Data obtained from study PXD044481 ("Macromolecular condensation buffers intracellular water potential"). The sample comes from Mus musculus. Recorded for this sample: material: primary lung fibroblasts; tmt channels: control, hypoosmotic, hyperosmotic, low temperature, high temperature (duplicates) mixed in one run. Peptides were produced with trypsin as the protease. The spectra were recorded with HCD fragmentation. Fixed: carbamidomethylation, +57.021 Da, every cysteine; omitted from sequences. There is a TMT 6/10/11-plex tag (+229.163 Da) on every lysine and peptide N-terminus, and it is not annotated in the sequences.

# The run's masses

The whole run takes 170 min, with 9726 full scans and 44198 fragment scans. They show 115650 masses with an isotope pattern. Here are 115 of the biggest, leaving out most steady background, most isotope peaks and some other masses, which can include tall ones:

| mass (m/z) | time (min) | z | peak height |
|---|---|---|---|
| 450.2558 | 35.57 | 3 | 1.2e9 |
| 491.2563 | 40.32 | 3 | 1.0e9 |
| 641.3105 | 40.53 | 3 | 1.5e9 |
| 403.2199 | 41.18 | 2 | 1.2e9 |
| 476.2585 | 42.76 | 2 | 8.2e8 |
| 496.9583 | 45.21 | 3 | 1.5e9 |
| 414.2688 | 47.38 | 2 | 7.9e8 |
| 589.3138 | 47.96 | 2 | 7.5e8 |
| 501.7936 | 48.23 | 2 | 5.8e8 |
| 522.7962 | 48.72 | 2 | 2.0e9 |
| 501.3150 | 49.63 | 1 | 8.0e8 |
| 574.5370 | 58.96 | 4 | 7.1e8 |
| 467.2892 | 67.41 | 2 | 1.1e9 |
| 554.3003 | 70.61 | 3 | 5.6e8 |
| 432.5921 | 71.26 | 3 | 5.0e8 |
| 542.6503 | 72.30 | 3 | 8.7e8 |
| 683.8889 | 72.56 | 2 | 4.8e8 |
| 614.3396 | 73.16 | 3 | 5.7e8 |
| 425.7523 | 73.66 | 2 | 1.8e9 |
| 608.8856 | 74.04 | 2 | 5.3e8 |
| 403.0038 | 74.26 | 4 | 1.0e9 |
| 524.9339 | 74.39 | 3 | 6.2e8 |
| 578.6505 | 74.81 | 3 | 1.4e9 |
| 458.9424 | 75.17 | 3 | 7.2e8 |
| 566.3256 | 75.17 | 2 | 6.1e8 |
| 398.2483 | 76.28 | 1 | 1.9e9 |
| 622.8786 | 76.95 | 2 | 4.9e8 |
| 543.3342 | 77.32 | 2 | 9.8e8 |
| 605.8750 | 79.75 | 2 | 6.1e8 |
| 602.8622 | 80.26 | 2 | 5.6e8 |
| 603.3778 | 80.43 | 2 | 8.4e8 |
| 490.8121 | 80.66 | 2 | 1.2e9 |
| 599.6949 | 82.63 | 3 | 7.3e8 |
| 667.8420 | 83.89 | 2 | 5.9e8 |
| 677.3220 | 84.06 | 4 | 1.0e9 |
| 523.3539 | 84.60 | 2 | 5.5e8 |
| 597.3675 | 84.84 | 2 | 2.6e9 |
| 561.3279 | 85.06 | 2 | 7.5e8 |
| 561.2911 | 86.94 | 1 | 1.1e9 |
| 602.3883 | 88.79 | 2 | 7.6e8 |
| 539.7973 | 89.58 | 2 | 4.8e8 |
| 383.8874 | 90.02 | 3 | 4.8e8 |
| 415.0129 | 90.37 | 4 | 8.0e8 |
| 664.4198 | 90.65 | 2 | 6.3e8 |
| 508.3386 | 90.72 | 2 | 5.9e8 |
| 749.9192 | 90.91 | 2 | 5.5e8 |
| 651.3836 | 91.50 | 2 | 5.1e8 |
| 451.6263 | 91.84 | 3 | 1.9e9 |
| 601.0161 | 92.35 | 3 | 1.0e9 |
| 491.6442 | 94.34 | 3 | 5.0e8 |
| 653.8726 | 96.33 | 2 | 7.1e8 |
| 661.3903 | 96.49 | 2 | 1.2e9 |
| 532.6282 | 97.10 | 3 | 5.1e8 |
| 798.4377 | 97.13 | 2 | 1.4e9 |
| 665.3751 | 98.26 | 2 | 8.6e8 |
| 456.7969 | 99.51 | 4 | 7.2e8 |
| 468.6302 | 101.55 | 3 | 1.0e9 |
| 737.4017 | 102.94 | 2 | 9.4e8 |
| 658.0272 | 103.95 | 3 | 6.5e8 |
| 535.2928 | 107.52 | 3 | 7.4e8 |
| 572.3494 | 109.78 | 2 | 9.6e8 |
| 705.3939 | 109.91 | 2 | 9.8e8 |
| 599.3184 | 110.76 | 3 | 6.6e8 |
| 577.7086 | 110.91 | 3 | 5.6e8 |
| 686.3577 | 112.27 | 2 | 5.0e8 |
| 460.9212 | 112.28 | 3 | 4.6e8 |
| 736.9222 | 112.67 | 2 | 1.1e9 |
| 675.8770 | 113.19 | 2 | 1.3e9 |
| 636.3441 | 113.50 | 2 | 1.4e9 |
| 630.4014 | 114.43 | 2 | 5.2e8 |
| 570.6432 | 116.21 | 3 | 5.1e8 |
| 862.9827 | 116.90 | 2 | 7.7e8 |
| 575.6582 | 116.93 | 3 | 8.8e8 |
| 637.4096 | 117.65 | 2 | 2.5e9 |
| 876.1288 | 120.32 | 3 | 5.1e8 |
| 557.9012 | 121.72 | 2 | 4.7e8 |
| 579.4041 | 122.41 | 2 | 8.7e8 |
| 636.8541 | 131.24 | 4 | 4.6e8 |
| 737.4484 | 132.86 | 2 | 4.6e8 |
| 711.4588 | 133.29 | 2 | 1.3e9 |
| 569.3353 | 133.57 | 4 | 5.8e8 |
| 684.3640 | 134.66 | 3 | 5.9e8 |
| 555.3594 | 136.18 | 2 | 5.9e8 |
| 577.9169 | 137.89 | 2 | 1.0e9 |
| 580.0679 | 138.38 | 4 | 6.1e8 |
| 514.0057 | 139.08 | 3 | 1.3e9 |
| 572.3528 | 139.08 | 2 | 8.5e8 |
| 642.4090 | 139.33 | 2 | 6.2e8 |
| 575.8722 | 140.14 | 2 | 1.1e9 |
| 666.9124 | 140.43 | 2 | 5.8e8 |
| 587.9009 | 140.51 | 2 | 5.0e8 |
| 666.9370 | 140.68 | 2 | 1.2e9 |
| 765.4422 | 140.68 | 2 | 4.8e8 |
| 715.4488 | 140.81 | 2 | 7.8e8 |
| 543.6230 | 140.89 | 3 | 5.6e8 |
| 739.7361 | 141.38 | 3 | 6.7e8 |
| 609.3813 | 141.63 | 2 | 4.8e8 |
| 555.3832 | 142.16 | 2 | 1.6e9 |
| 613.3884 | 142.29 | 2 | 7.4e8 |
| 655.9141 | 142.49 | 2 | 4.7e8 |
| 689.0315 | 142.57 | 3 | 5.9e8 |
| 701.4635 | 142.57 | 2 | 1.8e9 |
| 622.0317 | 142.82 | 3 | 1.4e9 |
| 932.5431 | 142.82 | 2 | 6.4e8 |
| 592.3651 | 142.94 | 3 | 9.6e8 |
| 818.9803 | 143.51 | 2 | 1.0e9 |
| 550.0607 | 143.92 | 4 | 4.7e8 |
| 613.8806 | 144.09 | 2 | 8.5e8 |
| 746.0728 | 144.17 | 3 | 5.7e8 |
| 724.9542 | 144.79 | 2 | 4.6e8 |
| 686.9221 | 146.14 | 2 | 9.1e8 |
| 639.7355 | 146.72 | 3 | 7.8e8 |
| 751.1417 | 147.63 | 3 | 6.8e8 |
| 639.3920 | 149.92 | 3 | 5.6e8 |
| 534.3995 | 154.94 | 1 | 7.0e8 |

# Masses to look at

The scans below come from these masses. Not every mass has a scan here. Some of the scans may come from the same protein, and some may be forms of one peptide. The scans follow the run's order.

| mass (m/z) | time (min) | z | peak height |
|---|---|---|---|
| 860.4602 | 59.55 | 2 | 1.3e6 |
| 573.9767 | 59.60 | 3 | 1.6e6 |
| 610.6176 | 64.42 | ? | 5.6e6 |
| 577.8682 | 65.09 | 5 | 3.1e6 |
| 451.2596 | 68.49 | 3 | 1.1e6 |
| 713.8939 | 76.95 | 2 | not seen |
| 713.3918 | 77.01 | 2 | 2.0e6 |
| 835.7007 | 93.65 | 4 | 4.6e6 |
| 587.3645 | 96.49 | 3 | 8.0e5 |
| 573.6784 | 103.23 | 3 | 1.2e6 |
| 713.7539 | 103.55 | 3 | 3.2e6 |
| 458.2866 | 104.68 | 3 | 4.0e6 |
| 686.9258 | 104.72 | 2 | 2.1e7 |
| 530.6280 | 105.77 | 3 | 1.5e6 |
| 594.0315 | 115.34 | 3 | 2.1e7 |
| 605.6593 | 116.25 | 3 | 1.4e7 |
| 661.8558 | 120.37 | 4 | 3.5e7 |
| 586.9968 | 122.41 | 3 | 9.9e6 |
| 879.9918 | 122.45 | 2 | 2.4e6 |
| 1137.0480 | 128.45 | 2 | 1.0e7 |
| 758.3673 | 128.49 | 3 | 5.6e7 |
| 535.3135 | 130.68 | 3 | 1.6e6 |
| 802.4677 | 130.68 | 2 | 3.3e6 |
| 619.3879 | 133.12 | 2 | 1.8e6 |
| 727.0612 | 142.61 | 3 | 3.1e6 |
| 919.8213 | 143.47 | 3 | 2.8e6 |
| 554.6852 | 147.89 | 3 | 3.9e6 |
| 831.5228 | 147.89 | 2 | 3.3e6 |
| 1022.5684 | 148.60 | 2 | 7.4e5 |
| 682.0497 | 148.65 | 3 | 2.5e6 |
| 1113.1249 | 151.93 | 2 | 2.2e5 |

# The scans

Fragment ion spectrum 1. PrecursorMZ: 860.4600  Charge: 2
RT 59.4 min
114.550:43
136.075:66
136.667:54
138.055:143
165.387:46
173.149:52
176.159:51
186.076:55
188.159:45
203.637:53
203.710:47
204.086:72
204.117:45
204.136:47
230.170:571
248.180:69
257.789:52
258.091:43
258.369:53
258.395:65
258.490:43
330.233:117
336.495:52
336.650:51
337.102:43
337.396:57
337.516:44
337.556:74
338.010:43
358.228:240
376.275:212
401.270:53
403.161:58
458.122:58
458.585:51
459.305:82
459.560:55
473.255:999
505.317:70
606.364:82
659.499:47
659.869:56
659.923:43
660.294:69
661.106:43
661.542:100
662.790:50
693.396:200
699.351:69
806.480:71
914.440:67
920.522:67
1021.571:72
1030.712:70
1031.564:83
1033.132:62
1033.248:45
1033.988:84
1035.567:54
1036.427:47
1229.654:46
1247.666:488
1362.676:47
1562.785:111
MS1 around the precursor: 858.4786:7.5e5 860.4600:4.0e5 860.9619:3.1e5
Best candidate: QDPETNLSTEK (confidence 0.99)
Labelled peaks: b2 (473.26), whole tag (230.17), y9 (1247.67), b1 (358.23), y1 (376.28), y4 (693.40), a1 (330.23), y3 (606.36), y7 (1021.57), y5 (806.48), y2 (505.32), b4 (699.35), b6 (914.44), y6 (920.52), y9-H2O (1229.65)

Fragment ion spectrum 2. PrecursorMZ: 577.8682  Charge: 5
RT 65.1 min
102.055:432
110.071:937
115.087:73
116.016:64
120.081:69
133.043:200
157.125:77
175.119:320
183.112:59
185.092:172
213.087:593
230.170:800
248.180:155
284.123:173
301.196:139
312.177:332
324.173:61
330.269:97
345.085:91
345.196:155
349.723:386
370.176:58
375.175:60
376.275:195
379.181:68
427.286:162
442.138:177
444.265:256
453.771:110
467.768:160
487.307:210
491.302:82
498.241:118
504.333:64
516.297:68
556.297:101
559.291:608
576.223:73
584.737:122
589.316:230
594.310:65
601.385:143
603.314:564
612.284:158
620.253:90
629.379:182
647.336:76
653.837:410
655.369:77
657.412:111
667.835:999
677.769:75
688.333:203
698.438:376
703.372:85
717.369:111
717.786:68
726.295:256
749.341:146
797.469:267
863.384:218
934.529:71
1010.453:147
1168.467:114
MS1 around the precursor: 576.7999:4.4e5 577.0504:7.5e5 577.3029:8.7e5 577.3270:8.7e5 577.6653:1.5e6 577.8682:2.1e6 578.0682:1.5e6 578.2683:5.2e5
Best candidate: no confident match

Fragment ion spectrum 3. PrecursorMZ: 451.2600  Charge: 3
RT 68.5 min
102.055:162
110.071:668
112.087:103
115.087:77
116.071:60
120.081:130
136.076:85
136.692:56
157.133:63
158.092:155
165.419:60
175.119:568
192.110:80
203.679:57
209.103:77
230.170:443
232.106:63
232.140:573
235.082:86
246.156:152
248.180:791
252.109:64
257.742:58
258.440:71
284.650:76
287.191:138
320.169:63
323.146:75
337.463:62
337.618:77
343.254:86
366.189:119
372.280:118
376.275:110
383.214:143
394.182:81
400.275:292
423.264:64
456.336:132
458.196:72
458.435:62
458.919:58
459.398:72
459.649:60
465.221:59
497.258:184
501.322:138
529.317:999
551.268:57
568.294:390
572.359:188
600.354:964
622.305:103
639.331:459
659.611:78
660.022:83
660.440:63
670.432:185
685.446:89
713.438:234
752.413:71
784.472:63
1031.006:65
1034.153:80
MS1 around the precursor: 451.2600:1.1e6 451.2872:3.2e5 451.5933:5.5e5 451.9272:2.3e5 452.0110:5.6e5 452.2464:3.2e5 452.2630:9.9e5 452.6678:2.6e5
Best candidate: GLEALAANHAR (confidence 0.99)
Labelled peaks: b3 (529.32), b4 (600.35), immonium H (110.07), y1 (175.12), y6 (639.33), whole tag (230.17), y5 (568.29), b2 (400.28), b5 (713.44), a4 (572.36), y4 (497.26), immonium E (102.06), y1-NH3 (158.09), y2 (246.16), y3 (383.21), a3 (501.32), b1 (287.19), y3-NH3 (366.19), a2 (372.28), y6-NH3 (622.31), immonium R-NH3 (112.09), a5 (685.45), int(AANH) (394.18), y3²⁺ (192.11), int(HA) (209.10), y5²⁺ (284.65), int(ANH) (323.15), y7 (752.41), int(NH) (252.11), b6 (784.47), y6²⁺ (320.17), y5-NH3 (551.27)

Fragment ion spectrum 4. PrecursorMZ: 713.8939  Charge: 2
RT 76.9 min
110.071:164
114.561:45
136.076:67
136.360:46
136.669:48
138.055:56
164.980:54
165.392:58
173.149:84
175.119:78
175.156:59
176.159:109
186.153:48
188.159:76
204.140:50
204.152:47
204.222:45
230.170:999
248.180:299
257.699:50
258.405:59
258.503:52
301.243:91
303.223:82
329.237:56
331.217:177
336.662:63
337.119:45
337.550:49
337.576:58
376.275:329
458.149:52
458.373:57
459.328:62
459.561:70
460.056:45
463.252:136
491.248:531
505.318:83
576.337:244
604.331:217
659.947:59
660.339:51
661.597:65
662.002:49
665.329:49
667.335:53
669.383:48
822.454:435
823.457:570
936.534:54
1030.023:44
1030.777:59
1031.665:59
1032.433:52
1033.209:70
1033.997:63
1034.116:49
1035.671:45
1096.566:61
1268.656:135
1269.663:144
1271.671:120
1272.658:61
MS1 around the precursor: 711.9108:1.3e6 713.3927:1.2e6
Best candidate: TCIPGYEK selected as M+1 (confidence 0.95)
Labelled peaks: whole tag (230.17), y5+i (823.46), b2 (491.25), y5 (822.45), y1 (376.28), a3 (576.34), b3 (604.33), b1 (331.22), a2 (463.25), y2 (505.32), a1 (303.22), immonium Y (136.08)

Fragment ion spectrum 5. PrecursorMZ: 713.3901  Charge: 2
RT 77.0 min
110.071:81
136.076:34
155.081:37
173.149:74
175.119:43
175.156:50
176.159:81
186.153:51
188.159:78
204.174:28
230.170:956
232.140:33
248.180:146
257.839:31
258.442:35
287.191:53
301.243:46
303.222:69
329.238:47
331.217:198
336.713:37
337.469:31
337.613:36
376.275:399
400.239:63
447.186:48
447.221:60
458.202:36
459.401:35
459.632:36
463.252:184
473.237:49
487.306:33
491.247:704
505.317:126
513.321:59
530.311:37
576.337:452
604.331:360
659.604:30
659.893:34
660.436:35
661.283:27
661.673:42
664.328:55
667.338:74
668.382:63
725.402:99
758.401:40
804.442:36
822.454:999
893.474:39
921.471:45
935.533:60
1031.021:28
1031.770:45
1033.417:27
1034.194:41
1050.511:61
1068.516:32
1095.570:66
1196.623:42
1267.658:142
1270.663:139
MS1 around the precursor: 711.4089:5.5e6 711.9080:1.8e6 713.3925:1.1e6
Best candidate: TCIPGYEK (confidence 0.99)
Labelled peaks: y5 (822.45), whole tag (230.17), b2 (491.25), a3 (576.34), y1 (376.28), b3 (604.33), b1 (331.22), a2 (463.25), y2 (505.32), y4 (725.40), a1 (303.22), y7 (1095.57), y3 (668.38), b7 (1050.51), y6 (935.53), b2-H2O (473.24), int(PGYE) (447.19), b6 (921.47), b5 (758.40), a6 (893.47), int(PG) (155.08), y5-H2O (804.44), immonium Y (136.08), y2-H2O (487.31)

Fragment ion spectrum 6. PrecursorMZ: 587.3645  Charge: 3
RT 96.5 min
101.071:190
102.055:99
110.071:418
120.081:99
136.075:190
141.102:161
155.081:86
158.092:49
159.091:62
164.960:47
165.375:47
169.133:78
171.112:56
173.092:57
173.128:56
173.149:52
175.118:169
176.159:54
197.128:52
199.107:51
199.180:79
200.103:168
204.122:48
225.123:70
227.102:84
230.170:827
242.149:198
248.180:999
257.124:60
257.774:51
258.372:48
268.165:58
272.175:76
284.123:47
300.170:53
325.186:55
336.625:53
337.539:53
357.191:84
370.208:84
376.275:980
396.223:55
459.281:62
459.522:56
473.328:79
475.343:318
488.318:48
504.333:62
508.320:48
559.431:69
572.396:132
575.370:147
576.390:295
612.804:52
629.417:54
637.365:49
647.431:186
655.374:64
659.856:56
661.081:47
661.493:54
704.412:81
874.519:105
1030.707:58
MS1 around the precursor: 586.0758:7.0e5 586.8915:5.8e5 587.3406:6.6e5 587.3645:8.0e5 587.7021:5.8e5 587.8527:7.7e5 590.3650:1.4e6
Best candidate: no confident match

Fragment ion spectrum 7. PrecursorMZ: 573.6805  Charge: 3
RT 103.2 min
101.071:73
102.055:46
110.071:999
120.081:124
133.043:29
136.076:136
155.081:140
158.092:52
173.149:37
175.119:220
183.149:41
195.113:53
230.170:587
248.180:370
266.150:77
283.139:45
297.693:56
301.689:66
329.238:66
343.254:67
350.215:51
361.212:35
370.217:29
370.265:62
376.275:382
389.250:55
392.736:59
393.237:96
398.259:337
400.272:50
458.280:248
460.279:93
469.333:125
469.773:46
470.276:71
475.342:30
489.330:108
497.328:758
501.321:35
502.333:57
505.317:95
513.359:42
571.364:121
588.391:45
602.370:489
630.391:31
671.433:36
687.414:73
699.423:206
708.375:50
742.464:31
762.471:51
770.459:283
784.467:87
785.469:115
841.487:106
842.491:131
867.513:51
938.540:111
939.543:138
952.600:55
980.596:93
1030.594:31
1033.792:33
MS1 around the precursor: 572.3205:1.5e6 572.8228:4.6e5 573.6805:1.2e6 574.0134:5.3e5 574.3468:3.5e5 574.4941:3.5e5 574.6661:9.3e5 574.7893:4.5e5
Best candidate: LDIQAPLHPEK (confidence 0.99)
Labelled peaks: immonium H (110.07), whole tag (230.17), y3 (602.37), y1 (376.28), b5 (770.46), b2 (458.28), b4 (699.42), b3 (571.36), y2 (505.32), b7 (980.60), immonium Q (101.07), b1 (343.25), y3²⁺ (301.69), a7 (952.60), b6 (867.51), immonium E (102.06), y4-H2O²⁺ (361.21), a5 (742.46), y4²⁺ (370.22)

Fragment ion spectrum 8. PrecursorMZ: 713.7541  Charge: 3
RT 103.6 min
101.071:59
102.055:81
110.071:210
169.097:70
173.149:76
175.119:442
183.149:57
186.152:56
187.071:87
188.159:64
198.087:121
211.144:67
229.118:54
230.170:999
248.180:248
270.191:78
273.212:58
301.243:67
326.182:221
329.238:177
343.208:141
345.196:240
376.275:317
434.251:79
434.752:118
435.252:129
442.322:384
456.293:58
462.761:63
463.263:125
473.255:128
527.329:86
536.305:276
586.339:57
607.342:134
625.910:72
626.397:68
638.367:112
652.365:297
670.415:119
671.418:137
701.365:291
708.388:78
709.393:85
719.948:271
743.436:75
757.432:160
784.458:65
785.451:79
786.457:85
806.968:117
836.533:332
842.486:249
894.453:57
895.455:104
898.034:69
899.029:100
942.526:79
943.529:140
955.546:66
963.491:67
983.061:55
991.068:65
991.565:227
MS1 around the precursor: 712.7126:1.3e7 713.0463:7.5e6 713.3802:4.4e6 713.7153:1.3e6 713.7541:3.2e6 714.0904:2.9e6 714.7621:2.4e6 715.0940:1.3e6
Best candidate: DQLDSTGKPLVALPAR (confidence 0.99)
Labelled peaks: whole tag (230.17), y1 (175.12), y8 (836.53), b8²⁺ (652.37), b4 (701.37), y12²⁺ (719.95), b12²⁺ (842.49), b1 (345.20), y3-NH3 (326.18), b10²⁺ (757.43), y3 (343.21), b2 (473.26), b11²⁺ (806.97), b13²⁺ (899.03), y5 (527.33), y10²⁺ (625.91), y15²⁺ (898.03), y6 (626.40), immonium Q (101.07), y4 (456.29), b3 (586.34)
Probably co-isolated: VLPMNTGVEAGETACK [z=3] - y1 (376.28), b2 (442.32), y2 (536.31), y3 (607.34), b4 (670.42), y4 (708.39), b5 (784.46), y6 (894.45), b7 (942.53)

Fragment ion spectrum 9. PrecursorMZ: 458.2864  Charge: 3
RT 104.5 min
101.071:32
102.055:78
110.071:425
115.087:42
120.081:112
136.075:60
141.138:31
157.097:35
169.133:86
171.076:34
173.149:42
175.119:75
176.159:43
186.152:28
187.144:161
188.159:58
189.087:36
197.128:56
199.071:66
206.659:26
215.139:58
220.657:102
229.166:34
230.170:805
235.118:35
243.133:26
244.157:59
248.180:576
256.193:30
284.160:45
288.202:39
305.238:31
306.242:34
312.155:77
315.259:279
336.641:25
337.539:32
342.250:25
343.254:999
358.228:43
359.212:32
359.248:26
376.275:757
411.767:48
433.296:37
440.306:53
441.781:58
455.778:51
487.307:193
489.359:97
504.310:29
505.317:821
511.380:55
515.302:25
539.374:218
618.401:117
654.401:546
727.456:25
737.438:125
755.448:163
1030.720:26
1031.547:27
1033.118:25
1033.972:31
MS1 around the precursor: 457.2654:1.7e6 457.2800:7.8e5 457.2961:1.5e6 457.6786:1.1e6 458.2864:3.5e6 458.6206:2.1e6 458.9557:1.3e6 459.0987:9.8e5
Best candidate: IPVDTLEK (confidence 0.99)
Labelled peaks: b1 (343.25), y2 (505.32), whole tag (230.17), y1 (376.28), b4 (654.40), a1 (315.26), b3 (539.37), y2-H2O (487.31), b5 (755.45), int(TL-CO) (187.14), b5-H2O (737.44), y3 (618.40), int(PV-CO) (169.13), immonium E (102.06), int(PVD) (312.16), y2-H2O²⁺ (244.16), int(TL) (215.14), int(PV) (197.13), a3 (511.38), b2 (440.31), int(LE) (243.13), y1-NH3 (359.25), a5 (727.46)

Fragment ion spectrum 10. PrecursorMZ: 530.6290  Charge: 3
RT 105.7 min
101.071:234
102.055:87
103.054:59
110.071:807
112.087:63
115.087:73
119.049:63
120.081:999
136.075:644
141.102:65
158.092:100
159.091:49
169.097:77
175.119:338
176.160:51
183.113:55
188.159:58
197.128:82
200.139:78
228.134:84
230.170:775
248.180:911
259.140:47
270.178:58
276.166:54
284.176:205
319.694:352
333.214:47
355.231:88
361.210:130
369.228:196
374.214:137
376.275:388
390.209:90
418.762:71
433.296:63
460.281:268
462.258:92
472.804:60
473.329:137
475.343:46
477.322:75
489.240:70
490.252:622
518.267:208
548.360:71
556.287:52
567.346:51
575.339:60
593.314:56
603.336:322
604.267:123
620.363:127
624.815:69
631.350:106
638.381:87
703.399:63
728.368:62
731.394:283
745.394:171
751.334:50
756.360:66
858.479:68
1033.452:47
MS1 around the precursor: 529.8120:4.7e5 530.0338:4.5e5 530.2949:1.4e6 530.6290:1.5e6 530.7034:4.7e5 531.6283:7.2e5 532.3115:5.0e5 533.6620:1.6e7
Best candidate: MELQINIQNTR selected as M+1 (confidence 0.99)
Labelled peaks: whole tag (230.17), b2 (490.25), y1 (175.12), b3 (603.34), b4 (731.39), immonium Q (101.07), y4 (518.27), y6 (745.39), b1 (361.21), y5 (631.35), y1-NH3 (158.09), a2 (462.26), y3 (390.21), int(LQI) (355.23), immonium E (102.06), y7 (858.48), immonium R-NH3 (112.09), a4 (703.40), y6-NH3 (728.37), a3 (575.34), y2 (276.17), a1 (333.21), y2-NH3 (259.14)

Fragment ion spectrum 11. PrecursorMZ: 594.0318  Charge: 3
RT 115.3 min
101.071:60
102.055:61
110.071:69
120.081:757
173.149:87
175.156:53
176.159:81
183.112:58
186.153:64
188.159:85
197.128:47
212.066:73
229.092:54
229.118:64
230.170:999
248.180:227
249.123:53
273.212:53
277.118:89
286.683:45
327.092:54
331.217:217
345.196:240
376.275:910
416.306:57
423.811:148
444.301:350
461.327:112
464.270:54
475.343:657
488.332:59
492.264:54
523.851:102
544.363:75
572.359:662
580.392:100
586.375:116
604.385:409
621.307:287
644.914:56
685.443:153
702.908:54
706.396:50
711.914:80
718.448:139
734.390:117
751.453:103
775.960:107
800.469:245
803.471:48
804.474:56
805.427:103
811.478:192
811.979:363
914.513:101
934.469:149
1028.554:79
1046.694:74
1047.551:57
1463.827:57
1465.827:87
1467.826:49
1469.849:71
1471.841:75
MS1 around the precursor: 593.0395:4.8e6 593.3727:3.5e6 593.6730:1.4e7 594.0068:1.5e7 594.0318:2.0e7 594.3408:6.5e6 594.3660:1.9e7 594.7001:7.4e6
Best candidate: DFEIAELKK (confidence 0.99)
Labelled peaks: whole tag (230.17), y1 (376.28), immonium F (120.08), b3 (621.31), b1 (345.20), b6 (934.47), y3²⁺ (423.81), y8²⁺ (718.45), b4 (734.39), b5 (805.43), y5²⁺ (523.85), y6²⁺ (580.39), y5 (1046.69), immonium E (102.06), y4²⁺ (488.33), b7 (1047.55), y7²⁺ (644.91), b2 (492.26), a2 (464.27), b8²⁺ (702.91), a4 (706.40)
Probably co-isolated: TLQLDNNFEVK [z=3] - b2 (444.30), y2 (475.34), b3 (572.36), y3 (604.39), b4 (685.44), y4 (751.45), b5 (800.47), b6 (914.51), b7 (1028.55)

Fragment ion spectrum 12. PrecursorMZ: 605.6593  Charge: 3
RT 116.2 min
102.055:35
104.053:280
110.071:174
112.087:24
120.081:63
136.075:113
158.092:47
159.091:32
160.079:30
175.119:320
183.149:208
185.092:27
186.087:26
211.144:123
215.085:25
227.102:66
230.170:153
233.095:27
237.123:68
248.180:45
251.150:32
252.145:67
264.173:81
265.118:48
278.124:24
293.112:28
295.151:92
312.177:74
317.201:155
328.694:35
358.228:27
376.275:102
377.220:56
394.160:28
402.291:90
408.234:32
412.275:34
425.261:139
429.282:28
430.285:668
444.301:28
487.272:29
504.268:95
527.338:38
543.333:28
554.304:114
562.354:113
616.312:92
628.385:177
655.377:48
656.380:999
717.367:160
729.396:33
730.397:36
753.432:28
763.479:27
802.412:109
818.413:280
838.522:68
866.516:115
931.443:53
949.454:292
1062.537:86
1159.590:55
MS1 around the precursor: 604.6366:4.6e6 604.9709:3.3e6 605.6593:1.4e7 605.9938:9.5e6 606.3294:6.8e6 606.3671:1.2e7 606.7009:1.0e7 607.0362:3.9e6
Best candidate: SLPEPLMTYELHR (confidence 0.99)
Labelled peaks: b4 (656.38), b2 (430.29), y1 (175.12), y7 (949.45), immonium M (104.05), y6 (818.41), int(LP-CO) (183.15), a4 (628.39), immonium H (110.07), y5 (717.37), b1 (317.20), whole tag (230.17), y3 (425.26), int(LP) (211.14), b6 (866.52), y4 (554.30), immonium Y (136.08), y2-NH3 (295.15), a2 (402.29), y8 (1062.54), y2 (312.18), a6 (838.52), int(TY-CO) (237.12), int(PE) (227.10), y9 (1159.59), y7-H2O (931.44), int(TY) (265.12), y1-NH3 (158.09), b3 (527.34), immonium E (102.06), b2-H2O (412.28), int(LH) (251.15), y3-NH3 (408.23), int(TYE) (394.16), b5 (753.43), int(YE) (293.11), int(MT) (233.10), int(MT-H2O) (215.09), immonium R-NH3 (112.09)

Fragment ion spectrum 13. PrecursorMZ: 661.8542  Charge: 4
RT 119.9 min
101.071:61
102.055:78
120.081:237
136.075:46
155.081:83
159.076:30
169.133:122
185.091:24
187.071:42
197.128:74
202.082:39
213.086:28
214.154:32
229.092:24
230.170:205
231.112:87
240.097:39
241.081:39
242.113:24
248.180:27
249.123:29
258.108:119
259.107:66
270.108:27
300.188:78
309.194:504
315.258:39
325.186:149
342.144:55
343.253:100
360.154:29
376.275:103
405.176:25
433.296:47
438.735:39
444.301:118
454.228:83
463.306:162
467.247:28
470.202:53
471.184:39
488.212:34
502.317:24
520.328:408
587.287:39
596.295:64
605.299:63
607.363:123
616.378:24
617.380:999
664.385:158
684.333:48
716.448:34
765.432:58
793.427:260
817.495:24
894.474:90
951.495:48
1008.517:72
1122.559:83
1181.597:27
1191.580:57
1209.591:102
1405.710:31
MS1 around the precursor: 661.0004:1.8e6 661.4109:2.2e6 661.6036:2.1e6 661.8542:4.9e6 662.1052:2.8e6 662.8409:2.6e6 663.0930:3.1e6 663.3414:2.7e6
Best candidate: unassigned

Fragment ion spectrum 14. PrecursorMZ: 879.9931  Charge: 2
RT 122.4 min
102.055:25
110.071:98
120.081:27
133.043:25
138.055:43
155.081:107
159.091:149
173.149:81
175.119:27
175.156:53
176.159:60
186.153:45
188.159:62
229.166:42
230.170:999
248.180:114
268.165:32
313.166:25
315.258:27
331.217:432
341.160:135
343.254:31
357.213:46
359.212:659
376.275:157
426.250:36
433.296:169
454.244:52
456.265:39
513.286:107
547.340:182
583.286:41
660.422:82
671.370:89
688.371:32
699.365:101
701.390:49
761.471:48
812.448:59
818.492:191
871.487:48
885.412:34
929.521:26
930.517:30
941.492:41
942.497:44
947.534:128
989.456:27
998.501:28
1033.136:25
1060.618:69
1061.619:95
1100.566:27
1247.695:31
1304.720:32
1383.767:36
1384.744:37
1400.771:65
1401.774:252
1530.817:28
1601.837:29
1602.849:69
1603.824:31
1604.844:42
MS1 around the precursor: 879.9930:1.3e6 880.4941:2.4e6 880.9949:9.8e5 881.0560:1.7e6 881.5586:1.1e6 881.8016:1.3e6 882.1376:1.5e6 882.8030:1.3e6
Best candidate: EPGWLEGTLNGK (confidence 0.99)
Labelled peaks: whole tag (230.17), b1 (359.21), a1 (331.22), y6 (818.49), y3 (547.34), y2 (433.30), y1 (376.28), immonium W (159.09), int(PGW) (341.16), y7 (947.53), int(PG) (155.08), b3 (513.29), b4 (699.37), a4 (671.37), y4 (660.42), y8 (1060.62), y11 (1400.77), b5 (812.45), int(PGWL) (454.24), y5 (761.47), b6+i (942.50), int(PGWLE) (583.29), b6 (941.49), b2 (456.27), y7-H2O+i (930.52), y7-H2O (929.52), immonium E (102.06)

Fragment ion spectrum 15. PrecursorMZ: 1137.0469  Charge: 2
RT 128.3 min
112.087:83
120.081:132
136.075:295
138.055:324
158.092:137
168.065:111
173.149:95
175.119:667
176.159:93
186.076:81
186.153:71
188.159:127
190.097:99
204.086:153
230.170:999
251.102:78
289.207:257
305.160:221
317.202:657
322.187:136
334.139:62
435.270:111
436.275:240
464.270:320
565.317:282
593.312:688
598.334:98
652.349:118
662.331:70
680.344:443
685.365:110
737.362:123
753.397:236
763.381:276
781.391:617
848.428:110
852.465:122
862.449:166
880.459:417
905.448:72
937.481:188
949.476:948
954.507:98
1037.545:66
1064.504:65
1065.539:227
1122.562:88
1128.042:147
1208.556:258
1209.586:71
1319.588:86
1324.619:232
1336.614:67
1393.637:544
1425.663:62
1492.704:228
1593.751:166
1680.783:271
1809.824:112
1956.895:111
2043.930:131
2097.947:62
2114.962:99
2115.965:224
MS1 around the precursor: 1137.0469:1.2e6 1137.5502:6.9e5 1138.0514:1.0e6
Best candidate: SFESTVGQGSDTYSYIFR (confidence 0.99)
Labelled peaks: whole tag (230.17), y7 (949.48), b3 (593.31), y1 (175.12), b1 (317.20), b5 (781.39), y12 (1393.64), b4 (680.34), b6 (880.46), b2 (464.27), immonium Y (136.08), a3 (565.32), b5-H2O (763.38), y15 (1680.78), y10 (1208.56), a1 (289.21), a2 (436.28), a5 (753.40), b11 (1324.62), y13 (1492.70), b8 (1065.54), y2-NH3 (305.16), b7 (937.48), y14 (1593.75), b6-H2O (862.45), precursor-H2O²⁺ (1128.04), y1-NH3 (158.09), y2 (322.19), immonium F (120.08), a6 (852.47), a4 (652.35), y16 (1809.82), y3 (435.27), y17 (1956.90), y6 (848.43), y5 (685.37), y4 (598.33), b9 (1122.56), y11-NH3 (1319.59), immonium R-NH3 (112.09), int(YS) (251.10), b10 (1209.59), b4-H2O (662.33), y11 (1336.61), a8 (1037.55), y8 (1064.50), b12 (1425.66)

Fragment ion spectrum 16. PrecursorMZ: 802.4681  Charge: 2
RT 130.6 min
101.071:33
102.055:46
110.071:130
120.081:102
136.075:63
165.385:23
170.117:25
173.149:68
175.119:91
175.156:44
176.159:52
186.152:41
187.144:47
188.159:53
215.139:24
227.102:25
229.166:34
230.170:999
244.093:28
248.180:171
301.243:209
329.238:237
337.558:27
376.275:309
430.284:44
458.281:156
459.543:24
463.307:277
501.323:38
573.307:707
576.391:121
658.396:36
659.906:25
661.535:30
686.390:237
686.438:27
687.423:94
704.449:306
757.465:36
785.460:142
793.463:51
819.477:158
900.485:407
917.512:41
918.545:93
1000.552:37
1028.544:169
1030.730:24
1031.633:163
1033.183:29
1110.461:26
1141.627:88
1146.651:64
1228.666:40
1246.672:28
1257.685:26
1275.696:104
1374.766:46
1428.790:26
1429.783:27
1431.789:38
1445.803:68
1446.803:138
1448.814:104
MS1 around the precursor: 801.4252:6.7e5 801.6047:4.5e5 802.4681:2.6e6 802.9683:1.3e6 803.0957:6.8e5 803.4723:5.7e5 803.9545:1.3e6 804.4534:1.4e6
Best candidate: VEDLVDQLSK (confidence 0.99)
Labelled peaks: whole tag (230.17), b3 (573.31), b6 (900.49), y1 (376.28), y4 (704.45), y2 (463.31), b1 (329.24), b4 (686.39), a1 (301.24), b7 (1028.54), y7 (1031.63), y5 (819.48), b2 (458.28), b5 (785.46), y3 (576.39), y9 (1275.70), y4-NH3 (687.42), y6 (918.55), b8 (1141.63), y8 (1146.65), precursor-H2O²⁺ (793.46), immonium E (102.06), a2 (430.28), b9 (1228.67), a7 (1000.55), a4 (658.40), a5 (757.47), immonium Q (101.07), int(DQ) (244.09), y4-H2O (686.44), y9-H2O (1257.69)

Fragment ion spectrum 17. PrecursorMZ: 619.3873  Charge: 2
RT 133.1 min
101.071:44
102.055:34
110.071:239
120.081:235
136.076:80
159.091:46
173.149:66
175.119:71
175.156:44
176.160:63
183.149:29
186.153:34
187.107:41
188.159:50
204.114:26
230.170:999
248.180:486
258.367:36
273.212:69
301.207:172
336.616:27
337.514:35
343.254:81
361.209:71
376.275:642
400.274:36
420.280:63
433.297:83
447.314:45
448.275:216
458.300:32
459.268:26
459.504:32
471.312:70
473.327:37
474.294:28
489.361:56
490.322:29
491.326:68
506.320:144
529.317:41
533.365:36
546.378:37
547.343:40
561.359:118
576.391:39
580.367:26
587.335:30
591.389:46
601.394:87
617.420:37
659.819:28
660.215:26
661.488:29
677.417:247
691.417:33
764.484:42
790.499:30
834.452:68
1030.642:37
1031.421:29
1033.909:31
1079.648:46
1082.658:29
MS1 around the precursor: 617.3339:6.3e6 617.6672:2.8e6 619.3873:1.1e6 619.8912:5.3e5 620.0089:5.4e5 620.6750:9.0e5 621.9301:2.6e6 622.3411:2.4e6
Best candidate: AFLPFGK (confidence 0.99)
Labelled peaks: whole tag (230.17), y1 (376.28), y4 (677.42), immonium F (120.08), b2 (448.28), b1 (301.21), b3 (561.36), y2 (433.30), a1 (273.21), a2 (420.28), a3 (533.37), y5 (790.50), y3 (580.37)

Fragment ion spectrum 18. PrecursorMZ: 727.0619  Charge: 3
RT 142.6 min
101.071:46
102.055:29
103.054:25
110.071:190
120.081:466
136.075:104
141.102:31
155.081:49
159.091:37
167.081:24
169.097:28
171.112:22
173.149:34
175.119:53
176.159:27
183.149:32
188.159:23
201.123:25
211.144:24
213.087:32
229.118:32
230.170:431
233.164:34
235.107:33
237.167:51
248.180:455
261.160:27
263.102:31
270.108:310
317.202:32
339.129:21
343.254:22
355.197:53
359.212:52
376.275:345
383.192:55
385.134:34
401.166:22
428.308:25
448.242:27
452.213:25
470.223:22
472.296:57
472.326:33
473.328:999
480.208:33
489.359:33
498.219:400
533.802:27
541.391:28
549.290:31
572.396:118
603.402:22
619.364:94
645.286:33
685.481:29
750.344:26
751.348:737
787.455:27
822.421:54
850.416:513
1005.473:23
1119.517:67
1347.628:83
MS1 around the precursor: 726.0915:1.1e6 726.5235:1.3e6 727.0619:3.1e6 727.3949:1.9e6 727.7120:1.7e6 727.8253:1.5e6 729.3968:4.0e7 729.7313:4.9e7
Best candidate: SMTSDVPGDLDFLVPK (confidence 0.99)
Labelled peaks: y2 (473.33), b5 (751.35), b6 (850.42), immonium F (120.08), whole tag (230.17), int(PGDLD) (498.22), y1 (376.28), int(PGD) (270.11), y3 (572.40), b11 (1347.63), b9 (1119.52), int(PGDL) (383.19), a6 (822.42), y2²⁺ (237.17), int(PG) (155.08), int(FL-CO) (233.16), int(DF-CO) (235.11), int(PGDLDF) (645.29), b1 (317.20), int(DL) (229.12), int(DF) (263.10), b3 (549.29), y4 (685.48), b2 (448.24), int(FL) (261.16), int(DL-CO) (201.12), int(GDLD) (401.17)

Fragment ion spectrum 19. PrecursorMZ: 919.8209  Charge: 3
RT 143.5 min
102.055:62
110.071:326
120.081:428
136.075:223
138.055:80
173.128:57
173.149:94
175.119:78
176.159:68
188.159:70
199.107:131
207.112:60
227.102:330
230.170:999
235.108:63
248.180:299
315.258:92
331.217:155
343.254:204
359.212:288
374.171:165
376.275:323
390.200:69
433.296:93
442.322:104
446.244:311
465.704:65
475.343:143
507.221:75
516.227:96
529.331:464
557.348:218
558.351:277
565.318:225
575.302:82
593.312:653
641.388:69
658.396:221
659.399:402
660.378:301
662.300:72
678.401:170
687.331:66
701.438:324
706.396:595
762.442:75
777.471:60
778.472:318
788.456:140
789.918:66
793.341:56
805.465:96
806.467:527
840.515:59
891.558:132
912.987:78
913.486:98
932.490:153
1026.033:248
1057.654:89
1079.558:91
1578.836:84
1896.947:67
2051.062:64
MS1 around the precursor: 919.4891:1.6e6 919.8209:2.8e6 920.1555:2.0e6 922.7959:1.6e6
Best candidate: ESFLPEFVSGDFDSIRPEVK selected as M+1 (confidence 0.90)
Labelled peaks: whole tag (230.17), b3 (593.31), b4 (706.40), y7²⁺ (529.33), immonium F (120.08), int(PE) (227.10), y4 (701.44), y1 (376.28), b2 (446.24), y9²⁺ (660.38), b1 (359.21), y16²⁺ (1026.03), a3 (565.32), a4 (678.40), int(PEF) (374.17), a1 (331.22), b6 (932.49), y2 (475.34), int(PE-CO) (199.11), precursor-H2O³⁺ (913.49), b7 (1079.56), y7 (1057.65), y12 (1578.84), b3-H2O (575.30), y14²⁺ (912.99), y12²⁺ (789.92), y16 (2051.06), int(SF) (235.11), immonium E (102.06), int(SF-CO) (207.11), y5-NH3 (840.52)

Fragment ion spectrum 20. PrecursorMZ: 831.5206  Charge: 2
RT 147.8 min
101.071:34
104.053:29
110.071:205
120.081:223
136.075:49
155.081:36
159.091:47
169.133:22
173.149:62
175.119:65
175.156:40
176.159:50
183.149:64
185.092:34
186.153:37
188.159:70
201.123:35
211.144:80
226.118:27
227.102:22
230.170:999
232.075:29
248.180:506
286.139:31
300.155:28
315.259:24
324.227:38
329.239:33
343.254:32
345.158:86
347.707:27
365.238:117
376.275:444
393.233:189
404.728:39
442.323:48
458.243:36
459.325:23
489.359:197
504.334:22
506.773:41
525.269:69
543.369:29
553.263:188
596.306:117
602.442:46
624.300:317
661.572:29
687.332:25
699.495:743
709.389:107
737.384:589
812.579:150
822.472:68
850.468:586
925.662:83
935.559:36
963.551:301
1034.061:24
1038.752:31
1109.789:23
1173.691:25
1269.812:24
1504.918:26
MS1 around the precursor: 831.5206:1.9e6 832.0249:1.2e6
Best candidate: YCALLLPLLK (confidence 0.99)
Labelled peaks: whole tag (230.17), y4 (699.50), b4 (737.38), b5 (850.47), y1 (376.28), b3 (624.30), b6 (963.55), y2 (489.36), b1 (393.23), b2 (553.26), y5 (812.58), a3 (596.31), a1 (365.24), a4 (709.39), int(CAL) (345.16), y6 (925.66), int(LP) (211.14), a2 (525.27), a5 (822.47), int(LP-CO) (183.15), immonium Y (136.08), y3 (602.44), int(LLP) (324.23), a6 (935.56), int(CALL) (458.24), y7 (1038.75), int(CA) (232.08), b8 (1173.69), y9 (1269.81), y8 (1109.79)

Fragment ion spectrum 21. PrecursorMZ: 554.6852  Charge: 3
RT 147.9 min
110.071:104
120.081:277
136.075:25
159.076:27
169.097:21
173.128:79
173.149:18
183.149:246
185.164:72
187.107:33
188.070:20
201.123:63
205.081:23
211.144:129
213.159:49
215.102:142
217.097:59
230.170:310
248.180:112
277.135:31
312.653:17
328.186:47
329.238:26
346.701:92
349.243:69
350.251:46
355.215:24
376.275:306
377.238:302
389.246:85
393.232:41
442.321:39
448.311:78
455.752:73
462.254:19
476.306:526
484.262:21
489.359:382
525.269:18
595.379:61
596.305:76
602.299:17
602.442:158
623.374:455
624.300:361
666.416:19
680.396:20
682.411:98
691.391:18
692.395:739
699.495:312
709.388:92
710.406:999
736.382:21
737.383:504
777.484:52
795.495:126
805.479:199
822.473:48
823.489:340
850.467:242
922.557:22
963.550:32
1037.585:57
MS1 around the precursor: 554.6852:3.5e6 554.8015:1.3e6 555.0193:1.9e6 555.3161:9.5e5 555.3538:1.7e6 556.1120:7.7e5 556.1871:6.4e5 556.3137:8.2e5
The same neutral mass as scan 20, at another charge and at about the same time. Shared peaks include that scan's b3, b4, b5, b6, y1, y2, y3 and y4.
Best candidate: YCALLLPLLK (confidence 0.99)
Labelled peaks: b4 (737.38), y2 (489.36), b3 (624.30), y4 (699.50), whole tag (230.17), y1 (376.28), b5 (850.47), y3 (602.44), a4 (709.39), a3 (596.31), a5 (822.47), y4²⁺ (350.25), b1 (393.23), b6 (963.55), immonium Y (136.08), a2 (525.27)

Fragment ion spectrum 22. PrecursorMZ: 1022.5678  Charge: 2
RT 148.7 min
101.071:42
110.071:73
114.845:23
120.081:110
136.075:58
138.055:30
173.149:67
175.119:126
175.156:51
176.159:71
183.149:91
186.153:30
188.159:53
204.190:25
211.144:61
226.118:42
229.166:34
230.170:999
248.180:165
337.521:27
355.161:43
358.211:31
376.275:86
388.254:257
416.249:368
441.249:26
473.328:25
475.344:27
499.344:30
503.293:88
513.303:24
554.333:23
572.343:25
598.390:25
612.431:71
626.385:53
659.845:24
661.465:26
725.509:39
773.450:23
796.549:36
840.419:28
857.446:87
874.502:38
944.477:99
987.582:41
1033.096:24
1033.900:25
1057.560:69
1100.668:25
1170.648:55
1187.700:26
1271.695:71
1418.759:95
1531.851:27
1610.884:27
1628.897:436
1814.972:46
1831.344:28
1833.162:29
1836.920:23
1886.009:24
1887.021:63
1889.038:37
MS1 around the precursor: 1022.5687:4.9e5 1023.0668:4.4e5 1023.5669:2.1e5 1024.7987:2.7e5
Best candidate: WPIFTLLSPQEAGSIR (confidence 0.90)
Labelled peaks: whole tag (230.17), y15 (1628.90), b1 (416.25), a1 (388.25), y1 (175.12), immonium F (120.08), y9 (944.48), y13 (1418.76), int(PI-CO) (183.15), y5 (503.29), y8 (857.45), y12 (1271.70), y10 (1057.56), int(PI) (211.14), y11 (1170.65), b3 (626.39), int(PQE) (355.16), immonium Q (101.07), int(PQ) (226.12), b6 (987.58), b5 (874.50), y3-NH3 (358.21), y8-NH3 (840.42), y15-H2O (1610.88), y14 (1531.85), b8 (1187.70), b7 (1100.67), a3 (598.39), int(PIFTL) (572.34), b2 (513.30), b4 (773.45)

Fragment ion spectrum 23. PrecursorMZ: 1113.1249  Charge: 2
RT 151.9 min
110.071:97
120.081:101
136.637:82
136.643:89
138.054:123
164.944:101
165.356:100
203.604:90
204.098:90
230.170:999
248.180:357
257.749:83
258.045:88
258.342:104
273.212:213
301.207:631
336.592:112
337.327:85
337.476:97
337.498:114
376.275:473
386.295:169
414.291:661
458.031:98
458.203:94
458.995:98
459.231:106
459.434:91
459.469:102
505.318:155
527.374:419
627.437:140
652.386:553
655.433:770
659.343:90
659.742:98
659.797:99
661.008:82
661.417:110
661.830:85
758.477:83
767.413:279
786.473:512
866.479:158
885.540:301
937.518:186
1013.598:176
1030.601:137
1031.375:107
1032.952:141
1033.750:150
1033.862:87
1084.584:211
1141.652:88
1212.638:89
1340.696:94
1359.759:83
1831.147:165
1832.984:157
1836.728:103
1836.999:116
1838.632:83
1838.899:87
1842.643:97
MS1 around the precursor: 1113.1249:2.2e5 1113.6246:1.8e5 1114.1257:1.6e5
Best candidate: ALLQMVQQFAVDFEK (confidence 0.99)
Labelled peaks: whole tag (230.17), b4 (655.43), b2 (414.29), b1 (301.21), y3 (652.39), b5 (786.47), y1 (376.28), b3 (527.37), b6 (885.54), y4 (767.41), a1 (273.21), y7 (1084.58), y6 (937.52), b7 (1013.60), a2 (386.30), y5 (866.48), y2 (505.32), a4 (627.44), immonium F (120.08), y9 (1340.70), y8 (1212.64), b8 (1141.65), b10 (1359.76), a5 (758.48)

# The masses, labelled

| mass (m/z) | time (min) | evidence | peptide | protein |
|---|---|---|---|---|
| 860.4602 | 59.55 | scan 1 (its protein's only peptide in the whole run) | QDPETNLSTEK | Kif1b (rests on one peptide) |
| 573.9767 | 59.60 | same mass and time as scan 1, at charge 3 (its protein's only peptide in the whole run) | QDPETNLSTEK | Kif1b (rests on one peptide) |
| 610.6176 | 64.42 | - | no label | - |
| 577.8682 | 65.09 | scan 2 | no label | - |
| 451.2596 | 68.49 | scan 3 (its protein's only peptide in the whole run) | GLEALAANHAR | Yars2 (rests on one peptide) |
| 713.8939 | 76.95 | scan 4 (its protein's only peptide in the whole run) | TCIPGYEK selected as M+1 | Tfpi (rests on one peptide) |
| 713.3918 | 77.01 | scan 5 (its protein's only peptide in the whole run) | TCIPGYEK | Tfpi (rests on one peptide) |
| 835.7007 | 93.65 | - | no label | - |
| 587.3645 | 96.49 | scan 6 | no label | - |
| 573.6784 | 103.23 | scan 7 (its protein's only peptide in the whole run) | LDIQAPLHPEK | Clpb (rests on one peptide) |
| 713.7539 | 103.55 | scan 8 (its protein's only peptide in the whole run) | DQLDSTGKPLVALPAR | Ttf2 (rests on one peptide) |
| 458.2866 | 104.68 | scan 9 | IPVDTLEK | Acad9 |
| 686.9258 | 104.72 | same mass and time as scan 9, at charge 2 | IPVDTLEK | Acad9 |
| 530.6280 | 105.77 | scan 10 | MELQINIQNTR selected as M+1 | Arhgap10 |
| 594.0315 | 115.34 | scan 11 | DFEIAELKK | Trip11 |
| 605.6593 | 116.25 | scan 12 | SLPEPLMTYELHR | Arhgap10 |
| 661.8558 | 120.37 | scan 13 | no label | - |
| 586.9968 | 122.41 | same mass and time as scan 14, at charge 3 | EPGWLEGTLNGK | Arhgap10 (or a close relative) |
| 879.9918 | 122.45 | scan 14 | EPGWLEGTLNGK | Arhgap10 (or a close relative) |
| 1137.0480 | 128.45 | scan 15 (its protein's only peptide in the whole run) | SFESTVGQGSDTYSYIFR | M6pr (rests on one peptide) |
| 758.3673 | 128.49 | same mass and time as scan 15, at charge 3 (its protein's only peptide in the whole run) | SFESTVGQGSDTYSYIFR | M6pr (rests on one peptide) |
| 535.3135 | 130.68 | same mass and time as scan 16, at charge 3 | VEDLVDQLSK | Trip11 |
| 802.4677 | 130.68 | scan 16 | VEDLVDQLSK | Trip11 |
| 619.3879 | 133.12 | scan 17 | AFLPFGK | Znf638 |
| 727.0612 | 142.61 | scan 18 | SMTSDVPGDLDFLVPK | Znf638 |
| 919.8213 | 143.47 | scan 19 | ESFLPEFVSGDFDSIRPEVK selected as M+1 | - |
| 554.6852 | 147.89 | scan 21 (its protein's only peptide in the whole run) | YCALLLPLLK | Eif2b5 (rests on one peptide) |
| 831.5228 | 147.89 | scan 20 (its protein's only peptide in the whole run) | YCALLLPLLK | Eif2b5 (rests on one peptide) |
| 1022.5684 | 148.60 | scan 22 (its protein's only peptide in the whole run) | WPIFTLLSPQEAGSIR | Rcbtb1 (rests on one peptide) |
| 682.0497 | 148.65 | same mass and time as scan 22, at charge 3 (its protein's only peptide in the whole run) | WPIFTLLSPQEAGSIR | Rcbtb1 (rests on one peptide) |
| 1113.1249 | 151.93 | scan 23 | ALLQMVQQFAVDFEK | Dnm1 (or a close relative) |

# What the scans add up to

- Scans 10, 12 and 14: 3 peptides of Rho GTPase-activating protein 10 (Arhgap10, Q6Y5D8). These scans cover residues 226-236, 465-477 and 763-774 of its 786 residues. 1 of the peptides could also come from a close relative.
- Scans 11 and 16: 2 peptides of Thyroid hormone receptor interactor 11 (Trip11, B2RY51). These scans cover residues 585-594 and 769-777 of its 1976 residues.
- Scans 17 and 18: 2 peptides of Zinc finger protein 638 (Znf638, Q61464). These scans cover residues 696-702 and 1892-1907 of its 1960 residues.